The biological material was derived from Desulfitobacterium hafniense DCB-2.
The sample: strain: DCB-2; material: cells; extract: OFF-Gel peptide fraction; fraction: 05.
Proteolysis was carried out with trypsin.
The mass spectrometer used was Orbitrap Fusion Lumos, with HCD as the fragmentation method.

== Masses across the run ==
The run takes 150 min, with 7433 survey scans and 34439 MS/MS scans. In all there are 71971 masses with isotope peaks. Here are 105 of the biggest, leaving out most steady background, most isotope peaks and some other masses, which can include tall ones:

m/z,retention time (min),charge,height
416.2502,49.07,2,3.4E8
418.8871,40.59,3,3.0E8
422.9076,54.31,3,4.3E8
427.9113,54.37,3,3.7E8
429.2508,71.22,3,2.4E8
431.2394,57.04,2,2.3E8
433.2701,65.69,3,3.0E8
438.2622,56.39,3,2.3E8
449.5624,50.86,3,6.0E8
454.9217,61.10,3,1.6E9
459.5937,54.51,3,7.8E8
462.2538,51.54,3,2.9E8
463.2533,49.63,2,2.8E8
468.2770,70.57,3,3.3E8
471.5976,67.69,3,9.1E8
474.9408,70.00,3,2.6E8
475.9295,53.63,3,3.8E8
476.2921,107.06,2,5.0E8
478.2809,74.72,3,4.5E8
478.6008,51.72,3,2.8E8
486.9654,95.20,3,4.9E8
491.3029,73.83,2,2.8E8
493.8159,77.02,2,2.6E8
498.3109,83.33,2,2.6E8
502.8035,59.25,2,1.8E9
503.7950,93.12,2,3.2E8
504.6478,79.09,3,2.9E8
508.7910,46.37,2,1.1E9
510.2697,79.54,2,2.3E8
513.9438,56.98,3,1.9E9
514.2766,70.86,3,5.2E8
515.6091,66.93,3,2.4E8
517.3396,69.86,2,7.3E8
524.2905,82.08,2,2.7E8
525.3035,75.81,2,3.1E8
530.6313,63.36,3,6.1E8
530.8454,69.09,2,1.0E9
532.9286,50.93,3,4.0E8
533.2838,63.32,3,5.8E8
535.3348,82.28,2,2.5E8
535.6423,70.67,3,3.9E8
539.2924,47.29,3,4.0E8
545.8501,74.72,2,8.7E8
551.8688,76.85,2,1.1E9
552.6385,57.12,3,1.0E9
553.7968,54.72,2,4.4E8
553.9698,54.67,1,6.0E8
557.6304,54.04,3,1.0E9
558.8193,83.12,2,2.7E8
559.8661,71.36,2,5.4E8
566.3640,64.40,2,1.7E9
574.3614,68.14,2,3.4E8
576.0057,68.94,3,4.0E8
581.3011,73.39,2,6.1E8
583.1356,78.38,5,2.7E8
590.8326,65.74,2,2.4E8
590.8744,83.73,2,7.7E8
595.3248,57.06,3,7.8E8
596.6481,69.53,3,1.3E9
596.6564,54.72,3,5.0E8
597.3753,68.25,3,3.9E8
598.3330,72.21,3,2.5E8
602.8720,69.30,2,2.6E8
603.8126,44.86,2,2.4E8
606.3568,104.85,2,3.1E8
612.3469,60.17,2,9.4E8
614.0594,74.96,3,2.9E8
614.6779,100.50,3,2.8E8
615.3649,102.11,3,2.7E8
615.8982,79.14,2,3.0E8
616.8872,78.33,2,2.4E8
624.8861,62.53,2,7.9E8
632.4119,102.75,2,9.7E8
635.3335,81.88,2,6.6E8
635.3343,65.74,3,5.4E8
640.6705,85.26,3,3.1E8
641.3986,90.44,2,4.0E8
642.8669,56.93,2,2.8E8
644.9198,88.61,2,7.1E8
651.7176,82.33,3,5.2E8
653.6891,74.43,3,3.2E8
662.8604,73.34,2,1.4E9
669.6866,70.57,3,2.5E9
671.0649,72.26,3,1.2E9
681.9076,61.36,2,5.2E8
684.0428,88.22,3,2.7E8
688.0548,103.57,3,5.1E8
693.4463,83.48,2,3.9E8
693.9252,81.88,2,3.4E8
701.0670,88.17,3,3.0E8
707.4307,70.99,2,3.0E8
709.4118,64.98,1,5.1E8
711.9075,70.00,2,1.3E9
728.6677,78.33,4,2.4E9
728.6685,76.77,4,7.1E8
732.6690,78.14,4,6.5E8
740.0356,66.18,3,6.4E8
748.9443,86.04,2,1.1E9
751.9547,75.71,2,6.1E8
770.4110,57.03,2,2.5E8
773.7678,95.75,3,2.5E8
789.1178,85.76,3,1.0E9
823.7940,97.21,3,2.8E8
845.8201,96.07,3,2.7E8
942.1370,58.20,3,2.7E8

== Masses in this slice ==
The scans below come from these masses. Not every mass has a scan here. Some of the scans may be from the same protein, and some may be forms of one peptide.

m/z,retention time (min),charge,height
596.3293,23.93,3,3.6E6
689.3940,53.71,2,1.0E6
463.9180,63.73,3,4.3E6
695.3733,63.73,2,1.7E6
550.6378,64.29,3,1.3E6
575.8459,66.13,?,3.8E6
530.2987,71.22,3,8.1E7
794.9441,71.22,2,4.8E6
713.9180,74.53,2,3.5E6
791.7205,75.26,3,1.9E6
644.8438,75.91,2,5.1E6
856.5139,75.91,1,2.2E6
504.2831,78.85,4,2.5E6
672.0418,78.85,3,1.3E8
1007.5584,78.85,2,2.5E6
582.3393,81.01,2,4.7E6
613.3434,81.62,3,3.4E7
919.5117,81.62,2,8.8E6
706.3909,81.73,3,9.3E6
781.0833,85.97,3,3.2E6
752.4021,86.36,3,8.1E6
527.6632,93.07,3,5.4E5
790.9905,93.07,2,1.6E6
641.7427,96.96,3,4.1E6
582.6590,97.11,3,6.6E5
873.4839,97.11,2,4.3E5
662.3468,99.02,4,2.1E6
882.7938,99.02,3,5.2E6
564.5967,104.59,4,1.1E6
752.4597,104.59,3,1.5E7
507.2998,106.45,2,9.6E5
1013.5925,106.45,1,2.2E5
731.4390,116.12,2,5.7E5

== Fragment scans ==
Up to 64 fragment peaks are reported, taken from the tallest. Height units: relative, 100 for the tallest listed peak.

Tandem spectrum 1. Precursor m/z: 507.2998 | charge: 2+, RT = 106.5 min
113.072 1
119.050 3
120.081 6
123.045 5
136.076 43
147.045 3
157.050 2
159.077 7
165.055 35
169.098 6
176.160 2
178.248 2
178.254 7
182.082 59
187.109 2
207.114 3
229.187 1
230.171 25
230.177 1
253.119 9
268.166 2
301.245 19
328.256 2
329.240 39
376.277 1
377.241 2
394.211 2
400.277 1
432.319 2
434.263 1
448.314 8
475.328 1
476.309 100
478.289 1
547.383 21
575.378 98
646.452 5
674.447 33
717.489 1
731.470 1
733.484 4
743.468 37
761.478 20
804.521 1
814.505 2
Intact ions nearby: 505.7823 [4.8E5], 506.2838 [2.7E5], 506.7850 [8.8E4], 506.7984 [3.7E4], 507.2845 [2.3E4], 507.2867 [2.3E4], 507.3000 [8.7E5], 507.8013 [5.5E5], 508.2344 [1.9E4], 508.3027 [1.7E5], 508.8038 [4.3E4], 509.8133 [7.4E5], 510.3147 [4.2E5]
Peptide matches:
1) (+229.16)-VFVVSAY (0.99)
Identified fragments:
| m/z | ion |
|---|---|
| 182.082 | y1 |
| 253.119 | y2 |
| 329.240 | b1 |
| 476.309 | b2 |
| 575.378 | b3 |
| 674.447 | b4 |
| 761.478 | b5 |
| 743.468 | b5-H2O |
| 814.505 | b6-H2O |
| 301.245 | a1 |
| 448.314 | a2 |
| 547.383 | a3 |
| 646.452 | a4 |
| 733.484 | a5 |
| 159.077 | int SA |
| 169.098 | int VS-H2O |
| 187.109 | int VS |
| 120.081 | imm(F) |
| 136.076 | imm(Y) |
| 230.171 | cleaved tag |

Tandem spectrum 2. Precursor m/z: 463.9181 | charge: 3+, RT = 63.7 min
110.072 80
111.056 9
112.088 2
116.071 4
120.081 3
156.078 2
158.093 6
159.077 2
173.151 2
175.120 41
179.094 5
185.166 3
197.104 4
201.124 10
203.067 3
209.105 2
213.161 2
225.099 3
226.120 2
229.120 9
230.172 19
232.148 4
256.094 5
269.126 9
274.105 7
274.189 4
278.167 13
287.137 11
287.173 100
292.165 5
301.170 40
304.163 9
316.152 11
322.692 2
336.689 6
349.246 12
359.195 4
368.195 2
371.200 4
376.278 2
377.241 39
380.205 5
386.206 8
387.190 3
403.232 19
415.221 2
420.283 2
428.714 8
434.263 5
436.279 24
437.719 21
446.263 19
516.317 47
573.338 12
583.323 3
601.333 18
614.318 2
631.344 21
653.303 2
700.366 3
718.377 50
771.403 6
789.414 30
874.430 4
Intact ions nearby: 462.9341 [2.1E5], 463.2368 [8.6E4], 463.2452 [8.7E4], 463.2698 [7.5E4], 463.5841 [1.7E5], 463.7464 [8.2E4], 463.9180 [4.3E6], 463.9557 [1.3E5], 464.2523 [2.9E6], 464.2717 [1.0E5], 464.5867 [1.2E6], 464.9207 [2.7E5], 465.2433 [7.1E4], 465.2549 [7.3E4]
Peptide matches:
1) (+229.16)-FSHASN(+0.98)IVER (0.99)
Identified fragments:
| m/z | ion |
|---|---|
| 175.120 | y1 |
| 304.163 | y2 |
| 403.232 | y3 |
| 516.317 | y4 |
| 631.344 | y5 |
| 718.377 | y6 |
| 789.414 | y7 |
| 377.241 | b1 |
| 601.333 | b3 |
| 301.170 | b3++ |
| 336.689 | b4++ |
| 380.205 | b5++ |
| 874.430 | b6 |
| 437.719 | b6++ |
| 158.093 | y1-NH3 |
| 287.137 | y2-NH3 |
| 386.206 | y3-NH3 |
| 614.318 | y5-NH3 |
| 700.366 | y6-H2O |
| 771.403 | y7-H2O |
| 446.263 | b2-H2O |
| 583.323 | b3-H2O |
| 292.165 | b3-H2O++ |
| 371.200 | b5-H2O++ |
| 428.714 | b6-H2O++ |
| 349.246 | a1 |
| 436.279 | a2 |
| 573.338 | a3 |
| 159.077 | int AS |
| 185.166 | int IV-CO |
| 197.104 | int SH-CO |
| 201.124 | int N(+0.98)I-CO |
| 203.067 | int SN(+0.98) |
| 209.105 | int HA |
| 213.161 | int IV |
| 225.099 | int SH |
| 229.120 | int N(+0.98)I |
| 256.094 | int ASN(+0.98)-H2O |
| 274.105 | int ASN(+0.98) |
| 316.152 | int SN(+0.98)I |
| 387.190 | int ASN(+0.98)I |
| 415.221 | int SN(+0.98)IV |
| 110.072 | imm(H) |
| 112.088 | imm(R-NH3) |
| 120.081 | imm(F) |
| 230.172 | cleaved tag |

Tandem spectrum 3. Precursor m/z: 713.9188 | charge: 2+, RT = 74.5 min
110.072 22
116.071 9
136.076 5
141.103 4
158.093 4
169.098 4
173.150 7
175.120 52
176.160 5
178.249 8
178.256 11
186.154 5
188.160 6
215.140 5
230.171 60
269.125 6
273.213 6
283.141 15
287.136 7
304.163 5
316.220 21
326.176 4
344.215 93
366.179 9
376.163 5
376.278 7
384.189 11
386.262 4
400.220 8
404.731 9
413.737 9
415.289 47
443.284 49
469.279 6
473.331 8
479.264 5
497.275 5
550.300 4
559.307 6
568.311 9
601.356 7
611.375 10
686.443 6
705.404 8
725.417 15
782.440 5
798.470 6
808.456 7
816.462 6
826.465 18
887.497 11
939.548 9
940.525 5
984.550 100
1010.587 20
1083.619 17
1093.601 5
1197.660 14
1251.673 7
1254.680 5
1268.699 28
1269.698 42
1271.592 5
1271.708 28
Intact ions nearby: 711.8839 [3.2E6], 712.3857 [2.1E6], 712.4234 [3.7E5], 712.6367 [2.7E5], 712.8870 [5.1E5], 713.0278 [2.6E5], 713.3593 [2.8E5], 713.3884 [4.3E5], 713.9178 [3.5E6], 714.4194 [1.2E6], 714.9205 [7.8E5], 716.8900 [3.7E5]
Peptide matches:
1) (+229.16)-NVPANTLAIER (0.99)
Identified fragments:
| m/z | ion |
|---|---|
| 175.120 | y1 |
| 304.163 | y2 |
| 816.462 | y7 |
| 887.497 | y8 |
| 984.550 | y9 |
| 1083.619 | y10 |
| 344.215 | b1 |
| 443.284 | b2 |
| 611.375 | b4 |
| 725.417 | b5 |
| 826.465 | b6 |
| 939.548 | b7 |
| 1010.587 | b8 |
| 158.093 | y1-NH3 |
| 287.136 | y2-NH3 |
| 400.220 | y3-NH3 |
| 808.456 | b6-H2O |
| 316.220 | a1 |
| 415.289 | a2 |
| 798.470 | a6 |
| 705.404 | parent-NH3++ |
| 141.103 | int PA-CO |
| 169.098 | int PA |
| 215.140 | int TL |
| 283.141 | int PAN |
| 384.189 | int PANT |
| 497.275 | int PANTL |
| 568.311 | int PANTLA |
| 230.171 | cleaved tag |

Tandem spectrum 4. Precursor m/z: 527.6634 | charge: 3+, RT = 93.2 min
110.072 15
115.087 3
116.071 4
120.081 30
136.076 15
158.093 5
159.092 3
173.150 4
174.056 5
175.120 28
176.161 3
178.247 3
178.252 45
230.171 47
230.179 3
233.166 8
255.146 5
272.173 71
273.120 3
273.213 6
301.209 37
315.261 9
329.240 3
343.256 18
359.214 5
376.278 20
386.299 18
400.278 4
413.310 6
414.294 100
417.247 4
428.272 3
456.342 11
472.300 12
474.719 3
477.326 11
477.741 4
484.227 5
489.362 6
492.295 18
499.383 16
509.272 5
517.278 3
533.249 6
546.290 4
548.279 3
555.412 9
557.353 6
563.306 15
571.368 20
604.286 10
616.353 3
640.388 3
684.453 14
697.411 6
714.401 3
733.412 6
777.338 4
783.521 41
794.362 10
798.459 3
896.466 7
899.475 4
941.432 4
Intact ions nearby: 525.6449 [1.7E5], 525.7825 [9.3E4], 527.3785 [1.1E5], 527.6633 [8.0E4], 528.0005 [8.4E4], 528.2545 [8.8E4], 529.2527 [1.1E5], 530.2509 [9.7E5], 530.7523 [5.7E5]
Peptide matches:
1) (+229.16)-EIVIVTGYTK(+229.16) (0.99)
Identified fragments:
| m/z | ion |
|---|---|
| 376.278 | y1 |
| 477.326 | y2 |
| 640.388 | y3 |
| 697.411 | y4 |
| 798.459 | y5 |
| 359.214 | b1 |
| 472.300 | b2 |
| 571.368 | b3 |
| 684.453 | b4 |
| 783.521 | b5 |
| 136.076 | imm(Y) |
| 230.171 | cleaved tag |

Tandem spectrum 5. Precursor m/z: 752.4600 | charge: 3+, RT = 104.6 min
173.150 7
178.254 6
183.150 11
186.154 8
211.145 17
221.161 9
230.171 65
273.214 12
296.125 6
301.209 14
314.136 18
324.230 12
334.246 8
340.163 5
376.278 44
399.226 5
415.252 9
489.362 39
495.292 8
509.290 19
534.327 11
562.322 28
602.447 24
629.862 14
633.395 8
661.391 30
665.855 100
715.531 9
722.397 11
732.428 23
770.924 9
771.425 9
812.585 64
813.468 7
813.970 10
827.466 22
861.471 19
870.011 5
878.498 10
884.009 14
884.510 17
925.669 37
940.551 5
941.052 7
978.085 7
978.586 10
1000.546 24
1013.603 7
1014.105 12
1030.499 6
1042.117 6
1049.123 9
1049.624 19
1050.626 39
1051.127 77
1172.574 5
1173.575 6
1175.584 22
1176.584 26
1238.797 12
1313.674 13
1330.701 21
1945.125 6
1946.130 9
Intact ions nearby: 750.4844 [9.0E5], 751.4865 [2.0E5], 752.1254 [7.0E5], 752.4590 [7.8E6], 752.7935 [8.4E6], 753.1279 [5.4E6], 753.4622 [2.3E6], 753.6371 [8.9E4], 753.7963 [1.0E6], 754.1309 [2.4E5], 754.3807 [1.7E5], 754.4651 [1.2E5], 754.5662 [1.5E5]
Peptide matches:
1) (+229.16)-AGGFVAERPTDIPLILK(+229.16) (0.99)
Identified fragments:
| m/z | ion |
|---|---|
| 376.278 | y1 |
| 489.362 | y2 |
| 602.447 | y3 |
| 715.531 | y4 |
| 812.585 | y5 |
| 925.669 | y6 |
| 1238.797 | y9 |
| 978.085 | y16++ |
| 301.209 | b1 |
| 415.252 | b3 |
| 562.322 | b4 |
| 661.391 | b5 |
| 732.428 | b6 |
| 861.471 | b7 |
| 509.290 | b8++ |
| 1330.701 | b11 |
| 665.855 | b11++ |
| 722.397 | b12++ |
| 770.924 | b13++ |
| 827.466 | b14++ |
| 884.009 | b15++ |
| 940.551 | b16++ |
| 1000.546 | b8-NH3 |
| 1313.674 | b11-NH3 |
| 273.214 | a1 |
| 534.327 | a4 |
| 633.395 | a5 |
| 183.150 | int IP-CO |
| 211.145 | int IP |
| 296.125 | int PTD-H2O |
| 314.136 | int PTD |
| 324.230 | int IPL |
| 230.171 | cleaved tag |
| 771.425 | b13++ M+1 |
| 884.510 | b15++ M+1 |
| 941.052 | b16++ M+1 |
| 978.586 | y16++ M+1 |

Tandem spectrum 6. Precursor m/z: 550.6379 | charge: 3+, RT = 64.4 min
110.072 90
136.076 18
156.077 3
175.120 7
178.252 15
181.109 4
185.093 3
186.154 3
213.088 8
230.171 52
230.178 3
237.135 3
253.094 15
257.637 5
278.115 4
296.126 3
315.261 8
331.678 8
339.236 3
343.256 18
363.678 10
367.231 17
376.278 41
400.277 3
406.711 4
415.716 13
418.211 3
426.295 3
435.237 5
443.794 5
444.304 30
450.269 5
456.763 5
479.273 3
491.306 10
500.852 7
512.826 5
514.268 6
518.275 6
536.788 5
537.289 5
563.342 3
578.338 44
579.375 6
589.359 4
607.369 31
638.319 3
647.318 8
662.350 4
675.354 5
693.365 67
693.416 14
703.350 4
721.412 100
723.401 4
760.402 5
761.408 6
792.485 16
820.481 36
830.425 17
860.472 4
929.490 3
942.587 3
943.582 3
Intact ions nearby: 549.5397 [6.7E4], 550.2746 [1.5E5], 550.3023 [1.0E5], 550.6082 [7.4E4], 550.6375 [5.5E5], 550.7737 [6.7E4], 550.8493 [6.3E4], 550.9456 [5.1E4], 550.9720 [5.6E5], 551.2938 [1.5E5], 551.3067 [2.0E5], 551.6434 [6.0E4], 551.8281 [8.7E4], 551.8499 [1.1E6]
Peptide matches:
1) (+229.16)-ITYNVHDSDK(+229.16) (0.99)
Identified fragments:
| m/z | ion |
|---|---|
| 376.278 | y1 |
| 491.306 | y2 |
| 578.338 | y3 |
| 693.365 | y4 |
| 830.425 | y5 |
| 415.716 | y5++ |
| 929.490 | y6 |
| 343.256 | b1 |
| 444.304 | b2 |
| 607.369 | b3 |
| 721.412 | b4 |
| 820.481 | b5 |
| 479.273 | b6++ |
| 536.788 | b7++ |
| 675.354 | y4-H2O |
| 406.711 | y5-H2O++ |
| 426.295 | b2-H2O |
| 589.359 | b3-H2O |
| 315.261 | a1 |
| 579.375 | a3 |
| 693.416 | a4 |
| 792.485 | a5 |
| 237.135 | int VH |
| 253.094 | int HD |
| 278.115 | int YN |
| 110.072 | imm(H) |
| 136.076 | imm(Y) |
| 230.171 | cleaved tag |
| 537.289 | b7++ M+1 |

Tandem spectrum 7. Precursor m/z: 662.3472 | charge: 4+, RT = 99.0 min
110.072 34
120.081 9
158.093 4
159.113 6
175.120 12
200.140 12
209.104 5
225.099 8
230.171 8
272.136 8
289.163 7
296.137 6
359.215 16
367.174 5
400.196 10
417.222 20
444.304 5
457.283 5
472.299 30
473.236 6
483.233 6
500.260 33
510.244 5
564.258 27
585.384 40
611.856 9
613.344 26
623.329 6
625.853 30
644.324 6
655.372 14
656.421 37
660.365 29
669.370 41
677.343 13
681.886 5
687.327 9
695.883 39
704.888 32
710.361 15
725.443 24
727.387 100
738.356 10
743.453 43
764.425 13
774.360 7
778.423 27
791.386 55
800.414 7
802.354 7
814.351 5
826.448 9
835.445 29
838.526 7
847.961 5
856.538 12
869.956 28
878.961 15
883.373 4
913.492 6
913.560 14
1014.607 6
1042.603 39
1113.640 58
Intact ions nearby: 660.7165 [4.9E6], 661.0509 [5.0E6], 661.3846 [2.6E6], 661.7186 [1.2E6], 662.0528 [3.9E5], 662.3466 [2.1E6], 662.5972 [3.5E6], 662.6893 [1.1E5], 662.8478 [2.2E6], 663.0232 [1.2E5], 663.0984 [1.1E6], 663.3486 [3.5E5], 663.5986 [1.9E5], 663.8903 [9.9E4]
Peptide matches:
1) (+229.16)-ELLASLGEAHSAFNSVNIM(+15.99)QNR (0.99)
Identified fragments:
| m/z | ion |
|---|---|
| 175.120 | y1 |
| 289.163 | y2 |
| 417.222 | y3 |
| 564.258 | y4 |
| 677.343 | y5 |
| 791.386 | y6 |
| 359.215 | b1 |
| 472.299 | b2 |
| 585.384 | b3 |
| 656.421 | b4 |
| 743.453 | b5 |
| 856.538 | b6 |
| 913.560 | b7 |
| 1042.603 | b8 |
| 1113.640 | b9 |
| 625.853 | b10++ |
| 669.370 | b11++ |
| 704.888 | b12++ |
| 778.423 | b13++ |
| 835.445 | b14++ |
| 878.961 | b15++ |
| 158.093 | y1-NH3 |
| 272.136 | y2-NH3 |
| 400.196 | y3-NH3 |
| 500.260 | y4-CH4SO |
| 613.344 | y5-CH4SO |
| 727.387 | y6-CH4SO |
| 774.360 | y6-NH3 |
| 913.492 | y8-CH4SO |
| 725.443 | b5-H2O |
| 838.526 | b6-H2O |
| 660.365 | b11-H2O++ |
| 695.883 | b12-H2O++ |
| 869.956 | b15-H2O++ |
| 444.304 | a2 |
| 1014.607 | a8 |
| 209.104 | int AH |
| 225.099 | int HS |
| 296.137 | int AHS |
| 367.174 | int AHSA |
| 110.072 | imm(H) |
| 120.081 | imm(F) |
| 230.171 | cleaved tag |

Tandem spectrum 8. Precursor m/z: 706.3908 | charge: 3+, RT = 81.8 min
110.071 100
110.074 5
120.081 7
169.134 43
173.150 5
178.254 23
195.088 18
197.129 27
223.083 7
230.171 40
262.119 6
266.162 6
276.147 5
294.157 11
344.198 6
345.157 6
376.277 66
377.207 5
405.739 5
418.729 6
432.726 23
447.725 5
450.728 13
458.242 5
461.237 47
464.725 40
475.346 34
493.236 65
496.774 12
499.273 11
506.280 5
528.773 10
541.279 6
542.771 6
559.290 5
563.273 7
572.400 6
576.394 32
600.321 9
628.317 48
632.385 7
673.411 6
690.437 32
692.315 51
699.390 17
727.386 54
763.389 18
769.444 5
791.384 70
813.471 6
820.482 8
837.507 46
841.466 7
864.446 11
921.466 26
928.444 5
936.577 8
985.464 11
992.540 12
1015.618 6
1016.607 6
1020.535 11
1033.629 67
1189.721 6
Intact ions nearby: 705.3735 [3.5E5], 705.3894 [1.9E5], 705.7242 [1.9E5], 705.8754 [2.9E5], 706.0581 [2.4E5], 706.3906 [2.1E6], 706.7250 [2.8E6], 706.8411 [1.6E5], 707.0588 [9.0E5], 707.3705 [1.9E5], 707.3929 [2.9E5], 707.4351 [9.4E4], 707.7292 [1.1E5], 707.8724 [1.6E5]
Peptide matches:
1) (+229.16)-M(+15.99)GQ(+0.98)EVHGVPVFNTVK(+229.16) (0.98)
Identified fragments:
| m/z | ion |
|---|---|
| 376.277 | y1 |
| 475.346 | y2 |
| 576.394 | y3 |
| 690.437 | y4 |
| 837.507 | y5 |
| 936.577 | y6 |
| 1033.629 | y7 |
| 1189.721 | y9 |
| 377.207 | b1 |
| 563.273 | b3 |
| 692.315 | b4 |
| 791.384 | b5 |
| 928.444 | b6 |
| 464.725 | b6++ |
| 985.464 | b7 |
| 493.236 | b7++ |
| 542.771 | b8++ |
| 673.411 | y4-NH3 |
| 820.482 | y5-NH3 |
| 1015.618 | y7-H2O |
| 1016.607 | y7-NH3 |
| 499.273 | b3-CH4SO |
| 628.317 | b4-CH4SO |
| 727.386 | b5-CH4SO |
| 864.446 | b6-CH4SO |
| 921.466 | b7-CH4SO |
| 1020.535 | b8-CH4SO |
| 763.389 | a5 |
| 169.134 | int VP-CO |
| 195.088 | int HG |
| 197.129 | int VP |
| 262.119 | int FN |
| 294.157 | int VHG |
| 344.198 | int PVF |
| 458.242 | int PVFN |
| 559.290 | int PVFNT |
| 110.071 | imm(H) |
| 120.081 | imm(F) |
| 230.171 | cleaved tag |

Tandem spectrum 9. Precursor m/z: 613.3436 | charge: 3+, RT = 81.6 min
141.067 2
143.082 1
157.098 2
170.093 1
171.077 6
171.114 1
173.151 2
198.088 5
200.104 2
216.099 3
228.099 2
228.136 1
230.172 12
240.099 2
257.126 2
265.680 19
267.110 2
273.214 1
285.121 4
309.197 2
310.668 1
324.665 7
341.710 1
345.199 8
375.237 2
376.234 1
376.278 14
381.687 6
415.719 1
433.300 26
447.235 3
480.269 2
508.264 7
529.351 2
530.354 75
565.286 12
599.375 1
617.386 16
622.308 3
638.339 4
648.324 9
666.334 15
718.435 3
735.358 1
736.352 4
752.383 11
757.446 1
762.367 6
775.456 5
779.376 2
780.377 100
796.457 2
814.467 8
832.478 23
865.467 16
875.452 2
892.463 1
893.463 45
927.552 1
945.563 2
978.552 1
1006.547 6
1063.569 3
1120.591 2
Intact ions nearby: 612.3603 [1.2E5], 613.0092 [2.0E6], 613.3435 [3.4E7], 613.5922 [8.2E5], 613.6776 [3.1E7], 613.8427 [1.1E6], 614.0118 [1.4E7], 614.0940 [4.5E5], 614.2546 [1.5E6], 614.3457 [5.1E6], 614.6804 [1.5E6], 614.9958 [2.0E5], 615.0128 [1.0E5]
Peptide matches:
1) (+229.16)-DYGTNLIGGTSPGK(+229.16) (0.99)
Identified fragments:
| m/z | ion |
|---|---|
| 376.278 | y1 |
| 433.300 | y2 |
| 530.354 | y3 |
| 265.680 | y3++ |
| 617.386 | y4 |
| 309.197 | y4++ |
| 718.435 | y5 |
| 775.456 | y6 |
| 832.478 | y7 |
| 945.563 | y8 |
| 345.199 | b1 |
| 508.264 | b2 |
| 565.286 | b3 |
| 666.334 | b4 |
| 780.377 | b5 |
| 893.463 | b6 |
| 1006.547 | b7 |
| 1063.569 | b8 |
| 1120.591 | b9 |
| 599.375 | y4-H2O |
| 757.446 | y6-H2O |
| 814.467 | y7-H2O |
| 927.552 | y8-H2O |
| 648.324 | b4-H2O |
| 762.367 | b5-H2O |
| 875.452 | b6-H2O |
| 480.269 | a2 |
| 638.339 | a4 |
| 752.383 | a5 |
| 865.467 | a6 |
| 978.552 | a7 |
| 171.114 | int IG |
| 198.088 | int TN-H2O |
| 216.099 | int TN |
| 228.136 | int NL |
| 230.172 | cleaved tag |

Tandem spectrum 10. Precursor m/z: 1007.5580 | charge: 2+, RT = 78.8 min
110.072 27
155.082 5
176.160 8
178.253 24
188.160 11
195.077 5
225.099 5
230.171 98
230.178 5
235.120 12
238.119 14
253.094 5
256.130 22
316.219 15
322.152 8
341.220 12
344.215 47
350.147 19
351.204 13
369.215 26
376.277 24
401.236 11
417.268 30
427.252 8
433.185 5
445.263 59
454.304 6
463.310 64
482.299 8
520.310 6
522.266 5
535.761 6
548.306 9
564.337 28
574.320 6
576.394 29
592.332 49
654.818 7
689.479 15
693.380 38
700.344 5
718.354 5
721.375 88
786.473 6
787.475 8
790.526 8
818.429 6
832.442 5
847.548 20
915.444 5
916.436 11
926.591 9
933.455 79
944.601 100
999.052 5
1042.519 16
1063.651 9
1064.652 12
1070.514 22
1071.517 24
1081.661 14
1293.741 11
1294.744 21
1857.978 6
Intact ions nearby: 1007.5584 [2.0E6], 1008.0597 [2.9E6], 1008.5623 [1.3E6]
Peptide matches:
1) (+229.16)-NTFEPDHPGTLISK(+229.16) (0.99)
Identified fragments:
| m/z | ion |
|---|---|
| 376.277 | y1 |
| 463.310 | y2 |
| 576.394 | y3 |
| 689.479 | y4 |
| 790.526 | y5 |
| 847.548 | y6 |
| 944.601 | y7 |
| 1081.661 | y8 |
| 1293.741 | y10 |
| 344.215 | b1 |
| 445.263 | b2 |
| 592.332 | b3 |
| 721.375 | b4 |
| 818.429 | b5 |
| 933.455 | b6 |
| 1070.514 | b7 |
| 535.761 | b7++ |
| 926.591 | y7-H2O |
| 1063.651 | y8-H2O |
| 427.252 | b2-H2O |
| 574.320 | b3-H2O |
| 915.444 | b6-H2O |
| 916.436 | b6-NH3 |
| 316.219 | a1 |
| 417.268 | a2 |
| 564.337 | a3 |
| 693.380 | a4 |
| 1042.519 | a7 |
| 999.052 | parent-NH3++ |
| 155.082 | int PG |
| 225.099 | int DH-CO |
| 235.120 | int HP |
| 238.119 | int PGT-H2O |
| 253.094 | int DH |
| 256.130 | int PGT |
| 350.147 | int PDH |
| 369.215 | int PGTL |
| 482.299 | int PGTLI |
| 110.072 | imm(H) |
| 230.171 | cleaved tag |
| 1071.517 | b7 M+1 |

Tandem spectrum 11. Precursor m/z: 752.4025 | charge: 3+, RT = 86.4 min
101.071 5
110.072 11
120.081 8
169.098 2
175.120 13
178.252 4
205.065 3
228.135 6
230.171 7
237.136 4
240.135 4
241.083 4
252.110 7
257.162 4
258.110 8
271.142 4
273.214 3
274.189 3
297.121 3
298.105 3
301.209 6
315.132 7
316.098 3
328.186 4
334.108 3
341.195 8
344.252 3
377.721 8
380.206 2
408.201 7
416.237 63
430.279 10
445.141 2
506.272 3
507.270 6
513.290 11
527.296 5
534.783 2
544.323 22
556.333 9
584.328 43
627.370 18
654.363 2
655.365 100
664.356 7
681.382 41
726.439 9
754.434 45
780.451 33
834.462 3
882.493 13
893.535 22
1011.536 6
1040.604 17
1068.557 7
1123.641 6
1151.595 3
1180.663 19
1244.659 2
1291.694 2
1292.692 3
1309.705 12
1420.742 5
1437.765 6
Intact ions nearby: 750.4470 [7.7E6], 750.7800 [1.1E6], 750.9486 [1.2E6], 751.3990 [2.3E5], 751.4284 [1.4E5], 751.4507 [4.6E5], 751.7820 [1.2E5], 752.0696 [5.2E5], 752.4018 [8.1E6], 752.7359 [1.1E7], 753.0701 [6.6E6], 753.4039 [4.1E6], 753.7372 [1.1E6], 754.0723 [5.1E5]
Peptide matches:
1) (+229.16)-ADPAAVQEGM(+15.99)FLVHNGVVR (0.99)
Identified fragments:
| m/z | ion |
|---|---|
| 175.120 | y1 |
| 274.189 | y2 |
| 430.279 | y4 |
| 544.323 | y5 |
| 681.382 | y6 |
| 341.195 | y6++ |
| 780.451 | y7 |
| 893.535 | y8 |
| 1040.604 | y9 |
| 1244.659 | y11 |
| 301.209 | b1 |
| 416.237 | b2 |
| 513.290 | b3 |
| 584.328 | b4 |
| 655.365 | b5 |
| 754.434 | b6 |
| 882.493 | b7 |
| 1011.536 | b8 |
| 1068.557 | b9 |
| 257.162 | y2-NH3 |
| 527.296 | y5-NH3 |
| 664.356 | y6-NH3 |
| 1123.641 | y10-CH4SO |
| 1180.663 | y11-CH4SO |
| 1309.705 | y12-CH4SO |
| 1437.765 | y13-CH4SO |
| 1151.595 | b10-CH4SO |
| 273.214 | a1 |
| 556.333 | a4 |
| 627.370 | a5 |
| 726.439 | a6 |
| 169.098 | int PA |
| 205.065 | int GM(+15.99) |
| 228.135 | int VQ |
| 237.136 | int VH |
| 240.135 | int PAA |
| 252.110 | int HN |
| 258.110 | int QE |
| 271.142 | int NGV |
| 297.121 | int QEG-H2O |
| 315.132 | int QEG |
| 316.098 | int EGM(+15.99)-H2O |
| 334.108 | int EGM(+15.99) |
| 408.201 | int VHNG |
| 101.071 | imm(Q) |
| 110.072 | imm(H) |
| 120.081 | imm(F) |
| 230.171 | cleaved tag |

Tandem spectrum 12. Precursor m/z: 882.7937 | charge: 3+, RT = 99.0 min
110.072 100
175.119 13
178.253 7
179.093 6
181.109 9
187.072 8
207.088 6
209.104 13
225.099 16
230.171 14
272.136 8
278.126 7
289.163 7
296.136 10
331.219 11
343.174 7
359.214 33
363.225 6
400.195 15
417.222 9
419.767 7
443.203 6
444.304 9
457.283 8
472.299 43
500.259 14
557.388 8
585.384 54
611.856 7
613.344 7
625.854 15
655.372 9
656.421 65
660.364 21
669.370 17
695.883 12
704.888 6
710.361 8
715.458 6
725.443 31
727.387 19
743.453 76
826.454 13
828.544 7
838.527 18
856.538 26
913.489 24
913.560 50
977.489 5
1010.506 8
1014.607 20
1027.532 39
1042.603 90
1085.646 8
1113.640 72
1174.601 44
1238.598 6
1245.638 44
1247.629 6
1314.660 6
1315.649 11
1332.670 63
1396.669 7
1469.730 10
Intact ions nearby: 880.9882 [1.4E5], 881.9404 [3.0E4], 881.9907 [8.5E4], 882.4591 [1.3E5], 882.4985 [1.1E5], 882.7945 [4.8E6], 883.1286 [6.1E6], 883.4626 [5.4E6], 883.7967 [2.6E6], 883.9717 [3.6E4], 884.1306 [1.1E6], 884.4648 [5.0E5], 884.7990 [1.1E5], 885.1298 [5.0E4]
Same neutral mass as scan 7, in a different charge state and at about the same time. Shared peaks include that scan's b8, b9, b10++, b11++, b12++, y1, y2 and y3.
Peptide matches:
1) (+229.16)-ELLASLGEAHSAFNSVNIM(+15.99)QNR (0.99)
Identified fragments:
| m/z | ion |
|---|---|
| 175.119 | y1 |
| 289.163 | y2 |
| 417.222 | y3 |
| 977.489 | y8 |
| 1238.598 | y10 |
| 1396.669 | y12 |
| 359.214 | b1 |
| 472.299 | b2 |
| 585.384 | b3 |
| 656.421 | b4 |
| 743.453 | b5 |
| 856.538 | b6 |
| 913.560 | b7 |
| 1042.603 | b8 |
| 1113.640 | b9 |
| 625.854 | b10++ |
| 669.370 | b11++ |
| 704.888 | b12++ |
| 272.136 | y2-NH3 |
| 400.195 | y3-NH3 |
| 500.259 | y4-CH4SO |
| 613.344 | y5-CH4SO |
| 727.387 | y6-CH4SO |
| 826.454 | y7-CH4SO |
| 913.489 | y8-CH4SO |
| 1027.532 | y9-CH4SO |
| 1174.601 | y10-CH4SO |
| 1245.638 | y11-CH4SO |
| 1332.670 | y12-CH4SO |
| 1469.730 | y13-CH4SO |
| 725.443 | b5-H2O |
| 838.527 | b6-H2O |
| 660.364 | b11-H2O++ |
| 695.883 | b12-H2O++ |
| 331.219 | a1 |
| 444.304 | a2 |
| 557.388 | a3 |
| 715.458 | a5 |
| 828.544 | a6 |
| 1014.607 | a8 |
| 1085.646 | a9 |
| 181.109 | int AH-CO |
| 187.072 | int GE |
| 207.088 | int HS-H2O |
| 209.104 | int AH |
| 225.099 | int HS |
| 278.126 | int AHS-H2O |
| 296.136 | int AHS |
| 443.203 | int HSAF |
| 110.072 | imm(H) |
| 230.171 | cleaved tag |

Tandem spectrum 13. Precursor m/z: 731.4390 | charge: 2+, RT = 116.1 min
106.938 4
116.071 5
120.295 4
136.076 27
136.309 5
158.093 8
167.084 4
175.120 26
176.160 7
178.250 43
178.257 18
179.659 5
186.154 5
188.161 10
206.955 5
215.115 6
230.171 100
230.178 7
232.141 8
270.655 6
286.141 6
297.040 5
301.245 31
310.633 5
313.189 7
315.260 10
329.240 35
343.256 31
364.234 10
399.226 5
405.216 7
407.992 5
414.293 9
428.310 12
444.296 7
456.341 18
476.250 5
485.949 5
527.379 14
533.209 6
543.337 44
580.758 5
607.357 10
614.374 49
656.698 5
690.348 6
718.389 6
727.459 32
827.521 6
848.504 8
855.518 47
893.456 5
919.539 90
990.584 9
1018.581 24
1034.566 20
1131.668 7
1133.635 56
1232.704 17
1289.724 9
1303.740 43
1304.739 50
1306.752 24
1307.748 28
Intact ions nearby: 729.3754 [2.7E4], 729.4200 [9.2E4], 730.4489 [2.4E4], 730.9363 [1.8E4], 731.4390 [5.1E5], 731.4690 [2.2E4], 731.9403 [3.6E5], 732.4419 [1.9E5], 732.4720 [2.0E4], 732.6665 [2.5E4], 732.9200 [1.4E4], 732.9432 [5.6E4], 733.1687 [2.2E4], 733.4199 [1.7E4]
Peptide matches:
1) (+229.16)-VVDALQYLVGR (0.99)
Identified fragments:
| m/z | ion |
|---|---|
| 175.120 | y1 |
| 232.141 | y2 |
| 444.296 | y4 |
| 607.357 | y5 |
| 848.504 | y7 |
| 919.539 | y8 |
| 1034.566 | y9 |
| 1133.635 | y10 |
| 329.240 | b1 |
| 428.310 | b2 |
| 543.337 | b3 |
| 614.374 | b4 |
| 727.459 | b5 |
| 855.518 | b6 |
| 1018.581 | b7 |
| 1131.668 | b8 |
| 158.093 | y1-NH3 |
| 215.115 | y2-NH3 |
| 718.389 | y6-NH3 |
| 301.245 | a1 |
| 827.521 | a6 |
| 990.584 | a7 |
| 286.141 | int VDA |
| 313.189 | int ALQ |
| 399.226 | int VDAL |
| 405.216 | int LQY |
| 476.250 | int ALQY |
| 136.076 | imm(Y) |
| 230.171 | cleaved tag |

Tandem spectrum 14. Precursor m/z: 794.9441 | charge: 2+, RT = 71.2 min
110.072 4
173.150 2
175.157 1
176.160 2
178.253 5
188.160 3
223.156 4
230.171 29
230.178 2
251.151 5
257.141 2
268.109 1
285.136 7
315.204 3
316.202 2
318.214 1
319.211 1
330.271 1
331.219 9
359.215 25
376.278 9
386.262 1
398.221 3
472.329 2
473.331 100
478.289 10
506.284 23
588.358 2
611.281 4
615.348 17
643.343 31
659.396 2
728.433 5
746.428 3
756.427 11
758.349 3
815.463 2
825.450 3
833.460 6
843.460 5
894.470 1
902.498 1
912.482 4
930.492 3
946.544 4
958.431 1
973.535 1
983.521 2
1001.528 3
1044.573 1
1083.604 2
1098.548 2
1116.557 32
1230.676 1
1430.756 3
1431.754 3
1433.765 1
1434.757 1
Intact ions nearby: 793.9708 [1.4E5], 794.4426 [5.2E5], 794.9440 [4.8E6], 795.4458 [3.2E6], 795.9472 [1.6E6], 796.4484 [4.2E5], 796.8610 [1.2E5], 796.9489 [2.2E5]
Peptide matches:
1) (+229.16)-EFHLSSADPK(+229.16) (0.99)
Identified fragments:
| m/z | ion |
|---|---|
| 376.278 | y1 |
| 473.331 | y2 |
| 588.358 | y3 |
| 659.396 | y4 |
| 746.428 | y5 |
| 833.460 | y6 |
| 946.544 | y7 |
| 1083.604 | y8 |
| 1230.676 | y9 |
| 359.215 | b1 |
| 506.284 | b2 |
| 643.343 | b3 |
| 756.427 | b4 |
| 843.460 | b5 |
| 930.492 | b6 |
| 1001.528 | b7 |
| 1116.557 | b8 |
| 825.450 | b5-H2O |
| 912.482 | b6-H2O |
| 983.521 | b7-H2O |
| 1098.548 | b8-H2O |
| 331.219 | a1 |
| 478.289 | a2 |
| 615.348 | a3 |
| 728.433 | a4 |
| 815.463 | a5 |
| 902.498 | a6 |
| 973.535 | a7 |
| 223.156 | int HL-CO |
| 251.151 | int HL |
| 257.141 | int FH-CO |
| 285.136 | int FH |
| 398.221 | int FHL |
| 110.072 | imm(H) |
| 230.171 | cleaved tag |

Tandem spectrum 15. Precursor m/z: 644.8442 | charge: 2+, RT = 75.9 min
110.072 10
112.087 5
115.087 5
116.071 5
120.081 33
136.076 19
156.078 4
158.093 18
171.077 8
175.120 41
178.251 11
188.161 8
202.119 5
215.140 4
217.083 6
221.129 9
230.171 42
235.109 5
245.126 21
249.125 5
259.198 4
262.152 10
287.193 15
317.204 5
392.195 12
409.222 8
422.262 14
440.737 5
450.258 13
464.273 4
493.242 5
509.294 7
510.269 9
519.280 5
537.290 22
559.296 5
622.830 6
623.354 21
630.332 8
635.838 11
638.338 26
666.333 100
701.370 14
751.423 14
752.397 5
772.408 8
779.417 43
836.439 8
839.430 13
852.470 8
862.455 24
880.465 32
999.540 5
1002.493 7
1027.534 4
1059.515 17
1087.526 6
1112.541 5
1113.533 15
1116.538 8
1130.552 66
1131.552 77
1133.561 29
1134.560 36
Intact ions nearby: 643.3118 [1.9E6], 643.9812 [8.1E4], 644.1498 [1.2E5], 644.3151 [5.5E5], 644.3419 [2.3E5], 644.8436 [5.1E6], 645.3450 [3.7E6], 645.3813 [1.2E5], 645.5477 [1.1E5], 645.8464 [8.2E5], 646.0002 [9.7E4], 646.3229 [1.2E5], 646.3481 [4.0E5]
Peptide matches:
1) (+229.16)-GYSEITFSR (0.99)
Identified fragments:
| m/z | ion |
|---|---|
| 175.120 | y1 |
| 262.152 | y2 |
| 409.222 | y3 |
| 510.269 | y4 |
| 623.354 | y5 |
| 752.397 | y6 |
| 839.430 | y7 |
| 1002.493 | y8 |
| 287.193 | b1 |
| 450.258 | b2 |
| 537.290 | b3 |
| 666.333 | b4 |
| 779.417 | b5 |
| 880.465 | b6 |
| 1027.534 | b7 |
| 158.093 | y1-NH3 |
| 245.126 | y2-NH3 |
| 392.195 | y3-NH3 |
| 493.242 | y4-NH3 |
| 519.280 | b3-H2O |
| 862.455 | b6-H2O |
| 259.198 | a1 |
| 422.262 | a2 |
| 509.294 | a3 |
| 638.338 | a4 |
| 751.423 | a5 |
| 852.470 | a6 |
| 999.540 | a7 |
| 635.838 | parent-H2O++ |
| 215.140 | int IT |
| 217.083 | int SE |
| 221.129 | int TF-CO |
| 235.109 | int FS |
| 249.125 | int TF |
| 112.087 | imm(R-NH3) |
| 120.081 | imm(F) |
| 136.076 | imm(Y) |
| 230.171 | cleaved tag |

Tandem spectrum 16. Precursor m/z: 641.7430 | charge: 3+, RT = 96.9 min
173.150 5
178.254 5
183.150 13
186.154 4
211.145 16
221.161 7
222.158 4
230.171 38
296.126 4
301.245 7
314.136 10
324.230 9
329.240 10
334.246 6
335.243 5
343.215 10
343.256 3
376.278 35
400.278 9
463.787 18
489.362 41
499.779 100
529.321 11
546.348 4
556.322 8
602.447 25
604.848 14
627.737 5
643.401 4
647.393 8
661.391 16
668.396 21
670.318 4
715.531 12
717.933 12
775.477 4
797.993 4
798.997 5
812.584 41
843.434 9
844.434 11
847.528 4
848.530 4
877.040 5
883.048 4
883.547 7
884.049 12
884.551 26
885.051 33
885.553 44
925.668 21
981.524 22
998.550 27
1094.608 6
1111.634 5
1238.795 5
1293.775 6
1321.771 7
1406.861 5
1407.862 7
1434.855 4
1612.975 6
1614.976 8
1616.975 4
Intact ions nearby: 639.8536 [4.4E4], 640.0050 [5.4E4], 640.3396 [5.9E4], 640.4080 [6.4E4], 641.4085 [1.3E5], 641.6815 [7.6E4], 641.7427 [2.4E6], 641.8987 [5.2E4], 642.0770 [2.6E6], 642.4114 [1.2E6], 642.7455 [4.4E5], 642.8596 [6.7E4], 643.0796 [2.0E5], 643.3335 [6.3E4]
Compared with scan 5, the neutral mass is about 332.15 Da lighter. Shared peaks include that scan's y1, y2, y3, y4, y5, y6 and y9. Moved by the same mass, divided by the ion's charge: that scan's b5 to 329.240 (b1 here), b6 to 400.278 (b2 here), b7 to 529.321 (b3 here), b8++ to 343.215 (b4++ here), b11 to 998.550 (b7 here).
Peptide matches:
1) (+229.16)-VAERPTDIPLILK(+229.16) (0.99)
Identified fragments:
| m/z | ion |
|---|---|
| 376.278 | y1 |
| 489.362 | y2 |
| 602.447 | y3 |
| 715.531 | y4 |
| 812.584 | y5 |
| 925.668 | y6 |
| 1238.795 | y9 |
| 797.993 | y12++ |
| 329.240 | b1 |
| 400.278 | b2 |
| 529.321 | b3 |
| 343.215 | b4++ |
| 998.550 | b7 |
| 499.779 | b7++ |
| 1111.634 | b8 |
| 556.322 | b8++ |
| 604.848 | b9++ |
| 1321.771 | b10 |
| 661.391 | b10++ |
| 1434.855 | b11 |
| 717.933 | b11++ |
| 668.396 | b4-NH3 |
| 981.524 | b7-NH3 |
| 1094.608 | b8-NH3 |
| 301.245 | a1 |
| 1293.775 | a10 |
| 1406.861 | a11 |
| 183.150 | int IP-CO |
| 211.145 | int IP |
| 296.126 | int PTD-H2O |
| 314.136 | int PTD |
| 324.230 | int IPL |
| 230.171 | cleaved tag |
| 1407.862 | a11 M+1 |

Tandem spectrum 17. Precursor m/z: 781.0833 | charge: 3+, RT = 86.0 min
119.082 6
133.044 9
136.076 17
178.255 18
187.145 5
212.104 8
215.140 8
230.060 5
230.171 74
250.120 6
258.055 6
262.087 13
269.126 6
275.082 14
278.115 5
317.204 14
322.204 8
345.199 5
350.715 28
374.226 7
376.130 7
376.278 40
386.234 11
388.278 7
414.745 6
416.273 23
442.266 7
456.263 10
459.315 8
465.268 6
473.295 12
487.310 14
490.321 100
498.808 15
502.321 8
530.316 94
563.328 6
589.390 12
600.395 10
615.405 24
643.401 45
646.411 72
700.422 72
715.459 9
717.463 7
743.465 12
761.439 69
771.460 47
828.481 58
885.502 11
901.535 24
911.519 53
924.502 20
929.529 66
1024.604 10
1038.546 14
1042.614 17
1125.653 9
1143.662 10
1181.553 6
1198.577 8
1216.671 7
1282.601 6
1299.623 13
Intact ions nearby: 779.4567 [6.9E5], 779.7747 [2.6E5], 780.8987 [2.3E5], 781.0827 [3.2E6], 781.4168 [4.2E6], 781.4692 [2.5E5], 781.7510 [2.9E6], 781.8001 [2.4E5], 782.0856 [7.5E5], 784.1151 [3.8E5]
Peptide matches:
1) (+229.16)-SVNIGAGTITC(+57.02)NYDGVNK(+229.16) (0.99)
Identified fragments:
| m/z | ion |
|---|---|
| 376.278 | y1 |
| 490.321 | y2 |
| 589.390 | y3 |
| 646.411 | y4 |
| 761.439 | y5 |
| 924.502 | y6 |
| 1038.546 | y7 |
| 1198.577 | y8 |
| 1299.623 | y9 |
| 317.204 | b1 |
| 416.273 | b2 |
| 530.316 | b3 |
| 643.401 | b4 |
| 700.422 | b5 |
| 771.460 | b6 |
| 828.481 | b7 |
| 929.529 | b8 |
| 1042.614 | b9 |
| 1143.662 | b10 |
| 473.295 | y2-NH3 |
| 1181.553 | y8-NH3 |
| 1282.601 | y9-NH3 |
| 911.519 | b8-H2O |
| 1024.604 | b9-H2O |
| 1125.653 | b10-H2O |
| 388.278 | a2 |
| 502.321 | a3 |
| 615.405 | a4 |
| 743.465 | a6 |
| 901.535 | a8 |
| 187.145 | int TI-CO |
| 215.140 | int TI |
| 250.120 | int NY-CO |
| 262.087 | int TC(+57.02) |
| 275.082 | int C(+57.02)N |
| 278.115 | int NY |
| 376.130 | int TC(+57.02)N |
| 133.044 | imm(C(cam)) |
| 136.076 | imm(Y) |
| 230.171 | cleaved tag |

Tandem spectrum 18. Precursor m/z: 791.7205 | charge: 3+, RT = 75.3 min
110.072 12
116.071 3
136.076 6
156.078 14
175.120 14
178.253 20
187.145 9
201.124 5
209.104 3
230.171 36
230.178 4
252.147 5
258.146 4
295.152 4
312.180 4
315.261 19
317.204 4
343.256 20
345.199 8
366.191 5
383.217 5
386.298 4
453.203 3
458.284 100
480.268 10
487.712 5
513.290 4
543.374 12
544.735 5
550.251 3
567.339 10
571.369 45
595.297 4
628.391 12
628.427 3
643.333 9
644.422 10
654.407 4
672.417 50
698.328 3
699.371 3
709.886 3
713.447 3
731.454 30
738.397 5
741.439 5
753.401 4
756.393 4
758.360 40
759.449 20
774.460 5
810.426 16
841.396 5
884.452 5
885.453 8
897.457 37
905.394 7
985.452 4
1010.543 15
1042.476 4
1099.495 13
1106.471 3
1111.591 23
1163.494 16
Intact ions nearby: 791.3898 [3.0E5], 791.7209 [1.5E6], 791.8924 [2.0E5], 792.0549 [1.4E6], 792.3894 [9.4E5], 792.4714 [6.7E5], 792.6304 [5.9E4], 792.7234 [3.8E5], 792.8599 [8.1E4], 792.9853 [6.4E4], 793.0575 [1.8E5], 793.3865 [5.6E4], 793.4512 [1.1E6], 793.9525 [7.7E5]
Peptide matches:
1) (+229.16)-SYYDM(+15.99)SGGGVTLSGGEALAHR (0.99)
Identified fragments:
| m/z | ion |
|---|---|
| 175.120 | y1 |
| 312.180 | y2 |
| 383.217 | y3 |
| 567.339 | y5 |
| 753.401 | y7 |
| 810.426 | y8 |
| 897.457 | y9 |
| 1010.543 | y10 |
| 1111.591 | y11 |
| 317.204 | b1 |
| 480.268 | b2 |
| 643.333 | b3 |
| 758.360 | b4 |
| 905.394 | b5 |
| 1106.471 | b8 |
| 1163.494 | b9 |
| 295.152 | y2-NH3 |
| 366.191 | y3-NH3 |
| 841.396 | b5-CH4SO |
| 985.452 | b7-CH4SO |
| 1042.476 | b8-CH4SO |
| 1099.495 | b9-CH4SO |
| 258.146 | int GVT |
| 110.072 | imm(H) |
| 136.076 | imm(Y) |
| 230.171 | cleaved tag |

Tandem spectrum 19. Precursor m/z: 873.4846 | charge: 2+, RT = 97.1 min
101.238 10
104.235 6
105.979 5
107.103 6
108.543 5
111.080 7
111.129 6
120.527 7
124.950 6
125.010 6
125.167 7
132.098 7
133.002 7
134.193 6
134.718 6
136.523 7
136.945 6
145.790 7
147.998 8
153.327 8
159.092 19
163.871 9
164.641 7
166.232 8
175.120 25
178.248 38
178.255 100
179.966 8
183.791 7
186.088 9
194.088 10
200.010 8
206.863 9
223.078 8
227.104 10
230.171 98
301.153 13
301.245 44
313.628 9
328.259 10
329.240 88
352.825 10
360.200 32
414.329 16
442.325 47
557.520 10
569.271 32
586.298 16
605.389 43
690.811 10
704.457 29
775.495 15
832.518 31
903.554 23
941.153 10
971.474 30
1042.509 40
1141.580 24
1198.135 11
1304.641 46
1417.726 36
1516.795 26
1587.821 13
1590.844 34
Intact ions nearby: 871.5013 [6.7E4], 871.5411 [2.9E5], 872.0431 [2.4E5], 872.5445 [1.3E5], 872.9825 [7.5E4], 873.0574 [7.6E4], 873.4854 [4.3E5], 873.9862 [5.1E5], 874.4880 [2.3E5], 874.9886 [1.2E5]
Peptide matches:
1) (+229.16)-VIYVAGAWAPEGQR (0.99)
Identified fragments:
| m/z | ion |
|---|---|
| 175.120 | y1 |
| 360.200 | y3 |
| 586.298 | y5 |
| 971.474 | y9 |
| 1042.509 | y10 |
| 1141.580 | y11 |
| 1304.641 | y12 |
| 1417.726 | y13 |
| 329.240 | b1 |
| 442.325 | b2 |
| 605.389 | b3 |
| 704.457 | b4 |
| 775.495 | b5 |
| 832.518 | b6 |
| 903.554 | b7 |
| 569.271 | y5-NH3 |
| 301.245 | a1 |
| 414.329 | a2 |
| 186.088 | int GQ |
| 227.104 | int PE |
| 159.092 | imm(W) |
| 230.171 | cleaved tag |

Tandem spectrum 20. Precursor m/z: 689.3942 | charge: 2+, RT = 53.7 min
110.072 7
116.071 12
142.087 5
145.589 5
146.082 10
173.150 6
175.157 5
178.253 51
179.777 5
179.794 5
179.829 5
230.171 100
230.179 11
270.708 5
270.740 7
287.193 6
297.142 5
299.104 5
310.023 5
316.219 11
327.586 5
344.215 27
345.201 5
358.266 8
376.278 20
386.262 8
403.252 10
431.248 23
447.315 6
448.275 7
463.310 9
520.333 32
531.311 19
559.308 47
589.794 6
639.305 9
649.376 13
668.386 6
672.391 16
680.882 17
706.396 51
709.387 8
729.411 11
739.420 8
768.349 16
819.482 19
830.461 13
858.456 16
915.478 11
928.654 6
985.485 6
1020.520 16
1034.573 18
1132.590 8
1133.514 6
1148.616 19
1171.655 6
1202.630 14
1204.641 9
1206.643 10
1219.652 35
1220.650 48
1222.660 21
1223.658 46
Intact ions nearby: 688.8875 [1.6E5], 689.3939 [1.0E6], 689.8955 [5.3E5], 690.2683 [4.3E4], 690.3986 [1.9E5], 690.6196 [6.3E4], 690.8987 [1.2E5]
Peptide matches:
1) (+229.16)-NSQIGEGSK(+229.16) (0.99)
Identified fragments:
| m/z | ion |
|---|---|
| 376.278 | y1 |
| 463.310 | y2 |
| 520.333 | y3 |
| 649.376 | y4 |
| 706.396 | y5 |
| 819.482 | y6 |
| 1034.573 | y8 |
| 344.215 | b1 |
| 431.248 | b2 |
| 559.308 | b3 |
| 672.391 | b4 |
| 729.411 | b5 |
| 858.456 | b6 |
| 915.478 | b7 |
| 358.266 | y1-H2O |
| 985.485 | b8-NH3 |
| 316.219 | a1 |
| 403.252 | a2 |
| 531.311 | a3 |
| 830.461 | a6 |
| 680.882 | parent-NH3++ |
| 230.171 | cleaved tag |

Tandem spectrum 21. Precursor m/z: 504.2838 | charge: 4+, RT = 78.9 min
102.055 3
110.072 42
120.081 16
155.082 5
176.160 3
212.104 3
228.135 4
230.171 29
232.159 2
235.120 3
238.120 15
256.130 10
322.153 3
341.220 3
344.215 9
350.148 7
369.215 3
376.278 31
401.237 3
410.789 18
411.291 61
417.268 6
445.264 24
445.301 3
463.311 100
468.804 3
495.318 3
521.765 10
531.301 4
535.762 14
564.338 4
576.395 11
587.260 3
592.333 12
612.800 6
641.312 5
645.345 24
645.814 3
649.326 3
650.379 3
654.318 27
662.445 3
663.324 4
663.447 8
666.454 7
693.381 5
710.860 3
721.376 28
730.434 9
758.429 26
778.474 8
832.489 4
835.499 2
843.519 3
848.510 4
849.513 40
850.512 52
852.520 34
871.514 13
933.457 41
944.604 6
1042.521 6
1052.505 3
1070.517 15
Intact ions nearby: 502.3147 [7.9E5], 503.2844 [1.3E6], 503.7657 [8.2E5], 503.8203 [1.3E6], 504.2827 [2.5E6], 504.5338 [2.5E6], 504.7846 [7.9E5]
The same neutral mass as scan 10, at another charge and at about the same time. Recurring here: that scan's b4, b6, b7, b7++, y1, y2, y3 and y7.
Peptide matches:
1) (+229.16)-NTFEPDHPGTLISK(+229.16) (0.99)
Identified fragments:
| m/z | ion |
|---|---|
| 376.278 | y1 |
| 463.311 | y2 |
| 232.159 | y2++ |
| 576.395 | y3 |
| 944.604 | y7 |
| 344.215 | b1 |
| 445.264 | b2 |
| 592.333 | b3 |
| 721.376 | b4 |
| 933.457 | b6 |
| 1070.517 | b7 |
| 535.762 | b7++ |
| 612.800 | b9++ |
| 663.324 | b10++ |
| 445.301 | y2-H2O |
| 1052.505 | b7-H2O |
| 654.318 | b10-H2O++ |
| 710.860 | b11-H2O++ |
| 417.268 | a2 |
| 564.338 | a3 |
| 693.381 | a4 |
| 1042.521 | a7 |
| 155.082 | int PG |
| 235.120 | int HP |
| 238.120 | int PGT-H2O |
| 256.130 | int PGT |
| 350.148 | int PDH |
| 369.215 | int PGTL |
| 102.055 | imm(E) |
| 110.072 | imm(H) |
| 120.081 | imm(F) |
| 230.171 | cleaved tag |

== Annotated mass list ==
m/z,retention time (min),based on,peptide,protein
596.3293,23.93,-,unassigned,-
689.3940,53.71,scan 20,(+229.16)-NSQIGEGSK(+229.16),glmU
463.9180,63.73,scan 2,(+229.16)-FSHASN(+0.98)IVER,CoA-binding domain protein (B8G049)
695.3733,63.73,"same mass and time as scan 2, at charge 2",(+229.16)-FSHASN(+0.98)IVER,CoA-binding domain protein (B8G049)
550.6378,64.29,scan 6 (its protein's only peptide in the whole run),(+229.16)-ITYNVHDSDK(+229.16),Uncharacterized protein (B8FW30) (rests on one peptide)
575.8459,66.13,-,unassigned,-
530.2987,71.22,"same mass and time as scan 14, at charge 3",(+229.16)-EFHLSSADPK(+229.16),aspartate kinase (B8G1K9)
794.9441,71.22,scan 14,(+229.16)-EFHLSSADPK(+229.16),aspartate kinase (B8G1K9)
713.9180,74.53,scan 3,(+229.16)-NVPANTLAIER,glmU
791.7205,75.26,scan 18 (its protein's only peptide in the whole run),(+229.16)-SYYDM(+15.99)SGGGVTLSGGEALAHR,Glycyl-radical enzyme activating protein family (B8G189) (rests on one peptide)
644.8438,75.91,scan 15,(+229.16)-GYSEITFSR,aspartate kinase (B8G1K9)
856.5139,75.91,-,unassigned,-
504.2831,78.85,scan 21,(+229.16)-NTFEPDHPGTLISK(+229.16),aspartate kinase (B8G1K9)
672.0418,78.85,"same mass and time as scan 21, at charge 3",(+229.16)-NTFEPDHPGTLISK(+229.16),aspartate kinase (B8G1K9)
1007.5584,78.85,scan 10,(+229.16)-NTFEPDHPGTLISK(+229.16),aspartate kinase (B8G1K9)
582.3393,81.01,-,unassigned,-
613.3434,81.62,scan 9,(+229.16)-DYGTNLIGGTSPGK(+229.16),CoA-binding domain protein (B8G049)
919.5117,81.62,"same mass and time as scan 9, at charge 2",(+229.16)-DYGTNLIGGTSPGK(+229.16),CoA-binding domain protein (B8G049)
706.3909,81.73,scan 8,(+229.16)-M(+15.99)GQ(+0.98)EVHGVPVFNTVK(+229.16),CoA-binding domain protein (B8G049)
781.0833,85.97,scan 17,(+229.16)-SVNIGAGTITC(+57.02)NYDGVNK(+229.16),glmU
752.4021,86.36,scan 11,(+229.16)-ADPAAVQEGM(+15.99)FLVHNGVVR,"Molybdopterin converting factor, subunit 2 (B8FYF7)"
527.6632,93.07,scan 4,(+229.16)-EIVIVTGYTK(+229.16),aspartate kinase (B8G1K9)
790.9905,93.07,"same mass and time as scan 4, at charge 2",(+229.16)-EIVIVTGYTK(+229.16),aspartate kinase (B8G1K9)
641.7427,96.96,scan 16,(+229.16)-VAERPTDIPLILK(+229.16),CoA-binding domain protein (B8G049)
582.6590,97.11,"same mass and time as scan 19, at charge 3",(+229.16)-VIYVAGAWAPEGQR,CoA-binding domain protein (B8G049)
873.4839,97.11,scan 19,(+229.16)-VIYVAGAWAPEGQR,CoA-binding domain protein (B8G049)
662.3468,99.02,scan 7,(+229.16)-ELLASLGEAHSAFNSVNIM(+15.99)QNR,aspartate kinase (B8G1K9)
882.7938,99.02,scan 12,(+229.16)-ELLASLGEAHSAFNSVNIM(+15.99)QNR,aspartate kinase (B8G1K9)
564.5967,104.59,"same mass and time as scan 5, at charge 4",(+229.16)-AGGFVAERPTDIPLILK(+229.16),CoA-binding domain protein (B8G049)
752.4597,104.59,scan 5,(+229.16)-AGGFVAERPTDIPLILK(+229.16),CoA-binding domain protein (B8G049)
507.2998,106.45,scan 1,(+229.16)-VFVVSAY,aspartate kinase (B8G1K9)
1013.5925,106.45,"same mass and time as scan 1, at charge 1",(+229.16)-VFVVSAY,aspartate kinase (B8G1K9)
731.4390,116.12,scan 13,(+229.16)-VVDALQYLVGR,"Molybdopterin converting factor, subunit 2 (B8FYF7)"

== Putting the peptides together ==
- Scans 1, 4, 7, 10, 12, 14, 15 and 21: 6 peptides of aspartate kinase (Dhaf_3243, B8G1K9). These scans cover residues 36-42, 136-157, 193-202, 214-222, 237-246 and 294-307 of its 460 residues.
- Scans 2, 5, 8, 9, 16 and 19: 6 peptides of CoA-binding domain protein (Dhaf_3087, B8G049). These scans cover residues 30-58, 239-262 and 277-293 of its 298 residues.
- Scans 3, 17 and 20: 3 peptides of Bifunctional protein GlmU (glmU, B8FY55). These scans cover residues 350-358, 373-390 and 428-438 of its 453 residues.
- Scans 11 and 13: 2 peptides of Molybdopterin converting factor, subunit 2 (Dhaf_0984, B8FYF7). These scans cover residues 22-40 and 113-123 of its 135 residues.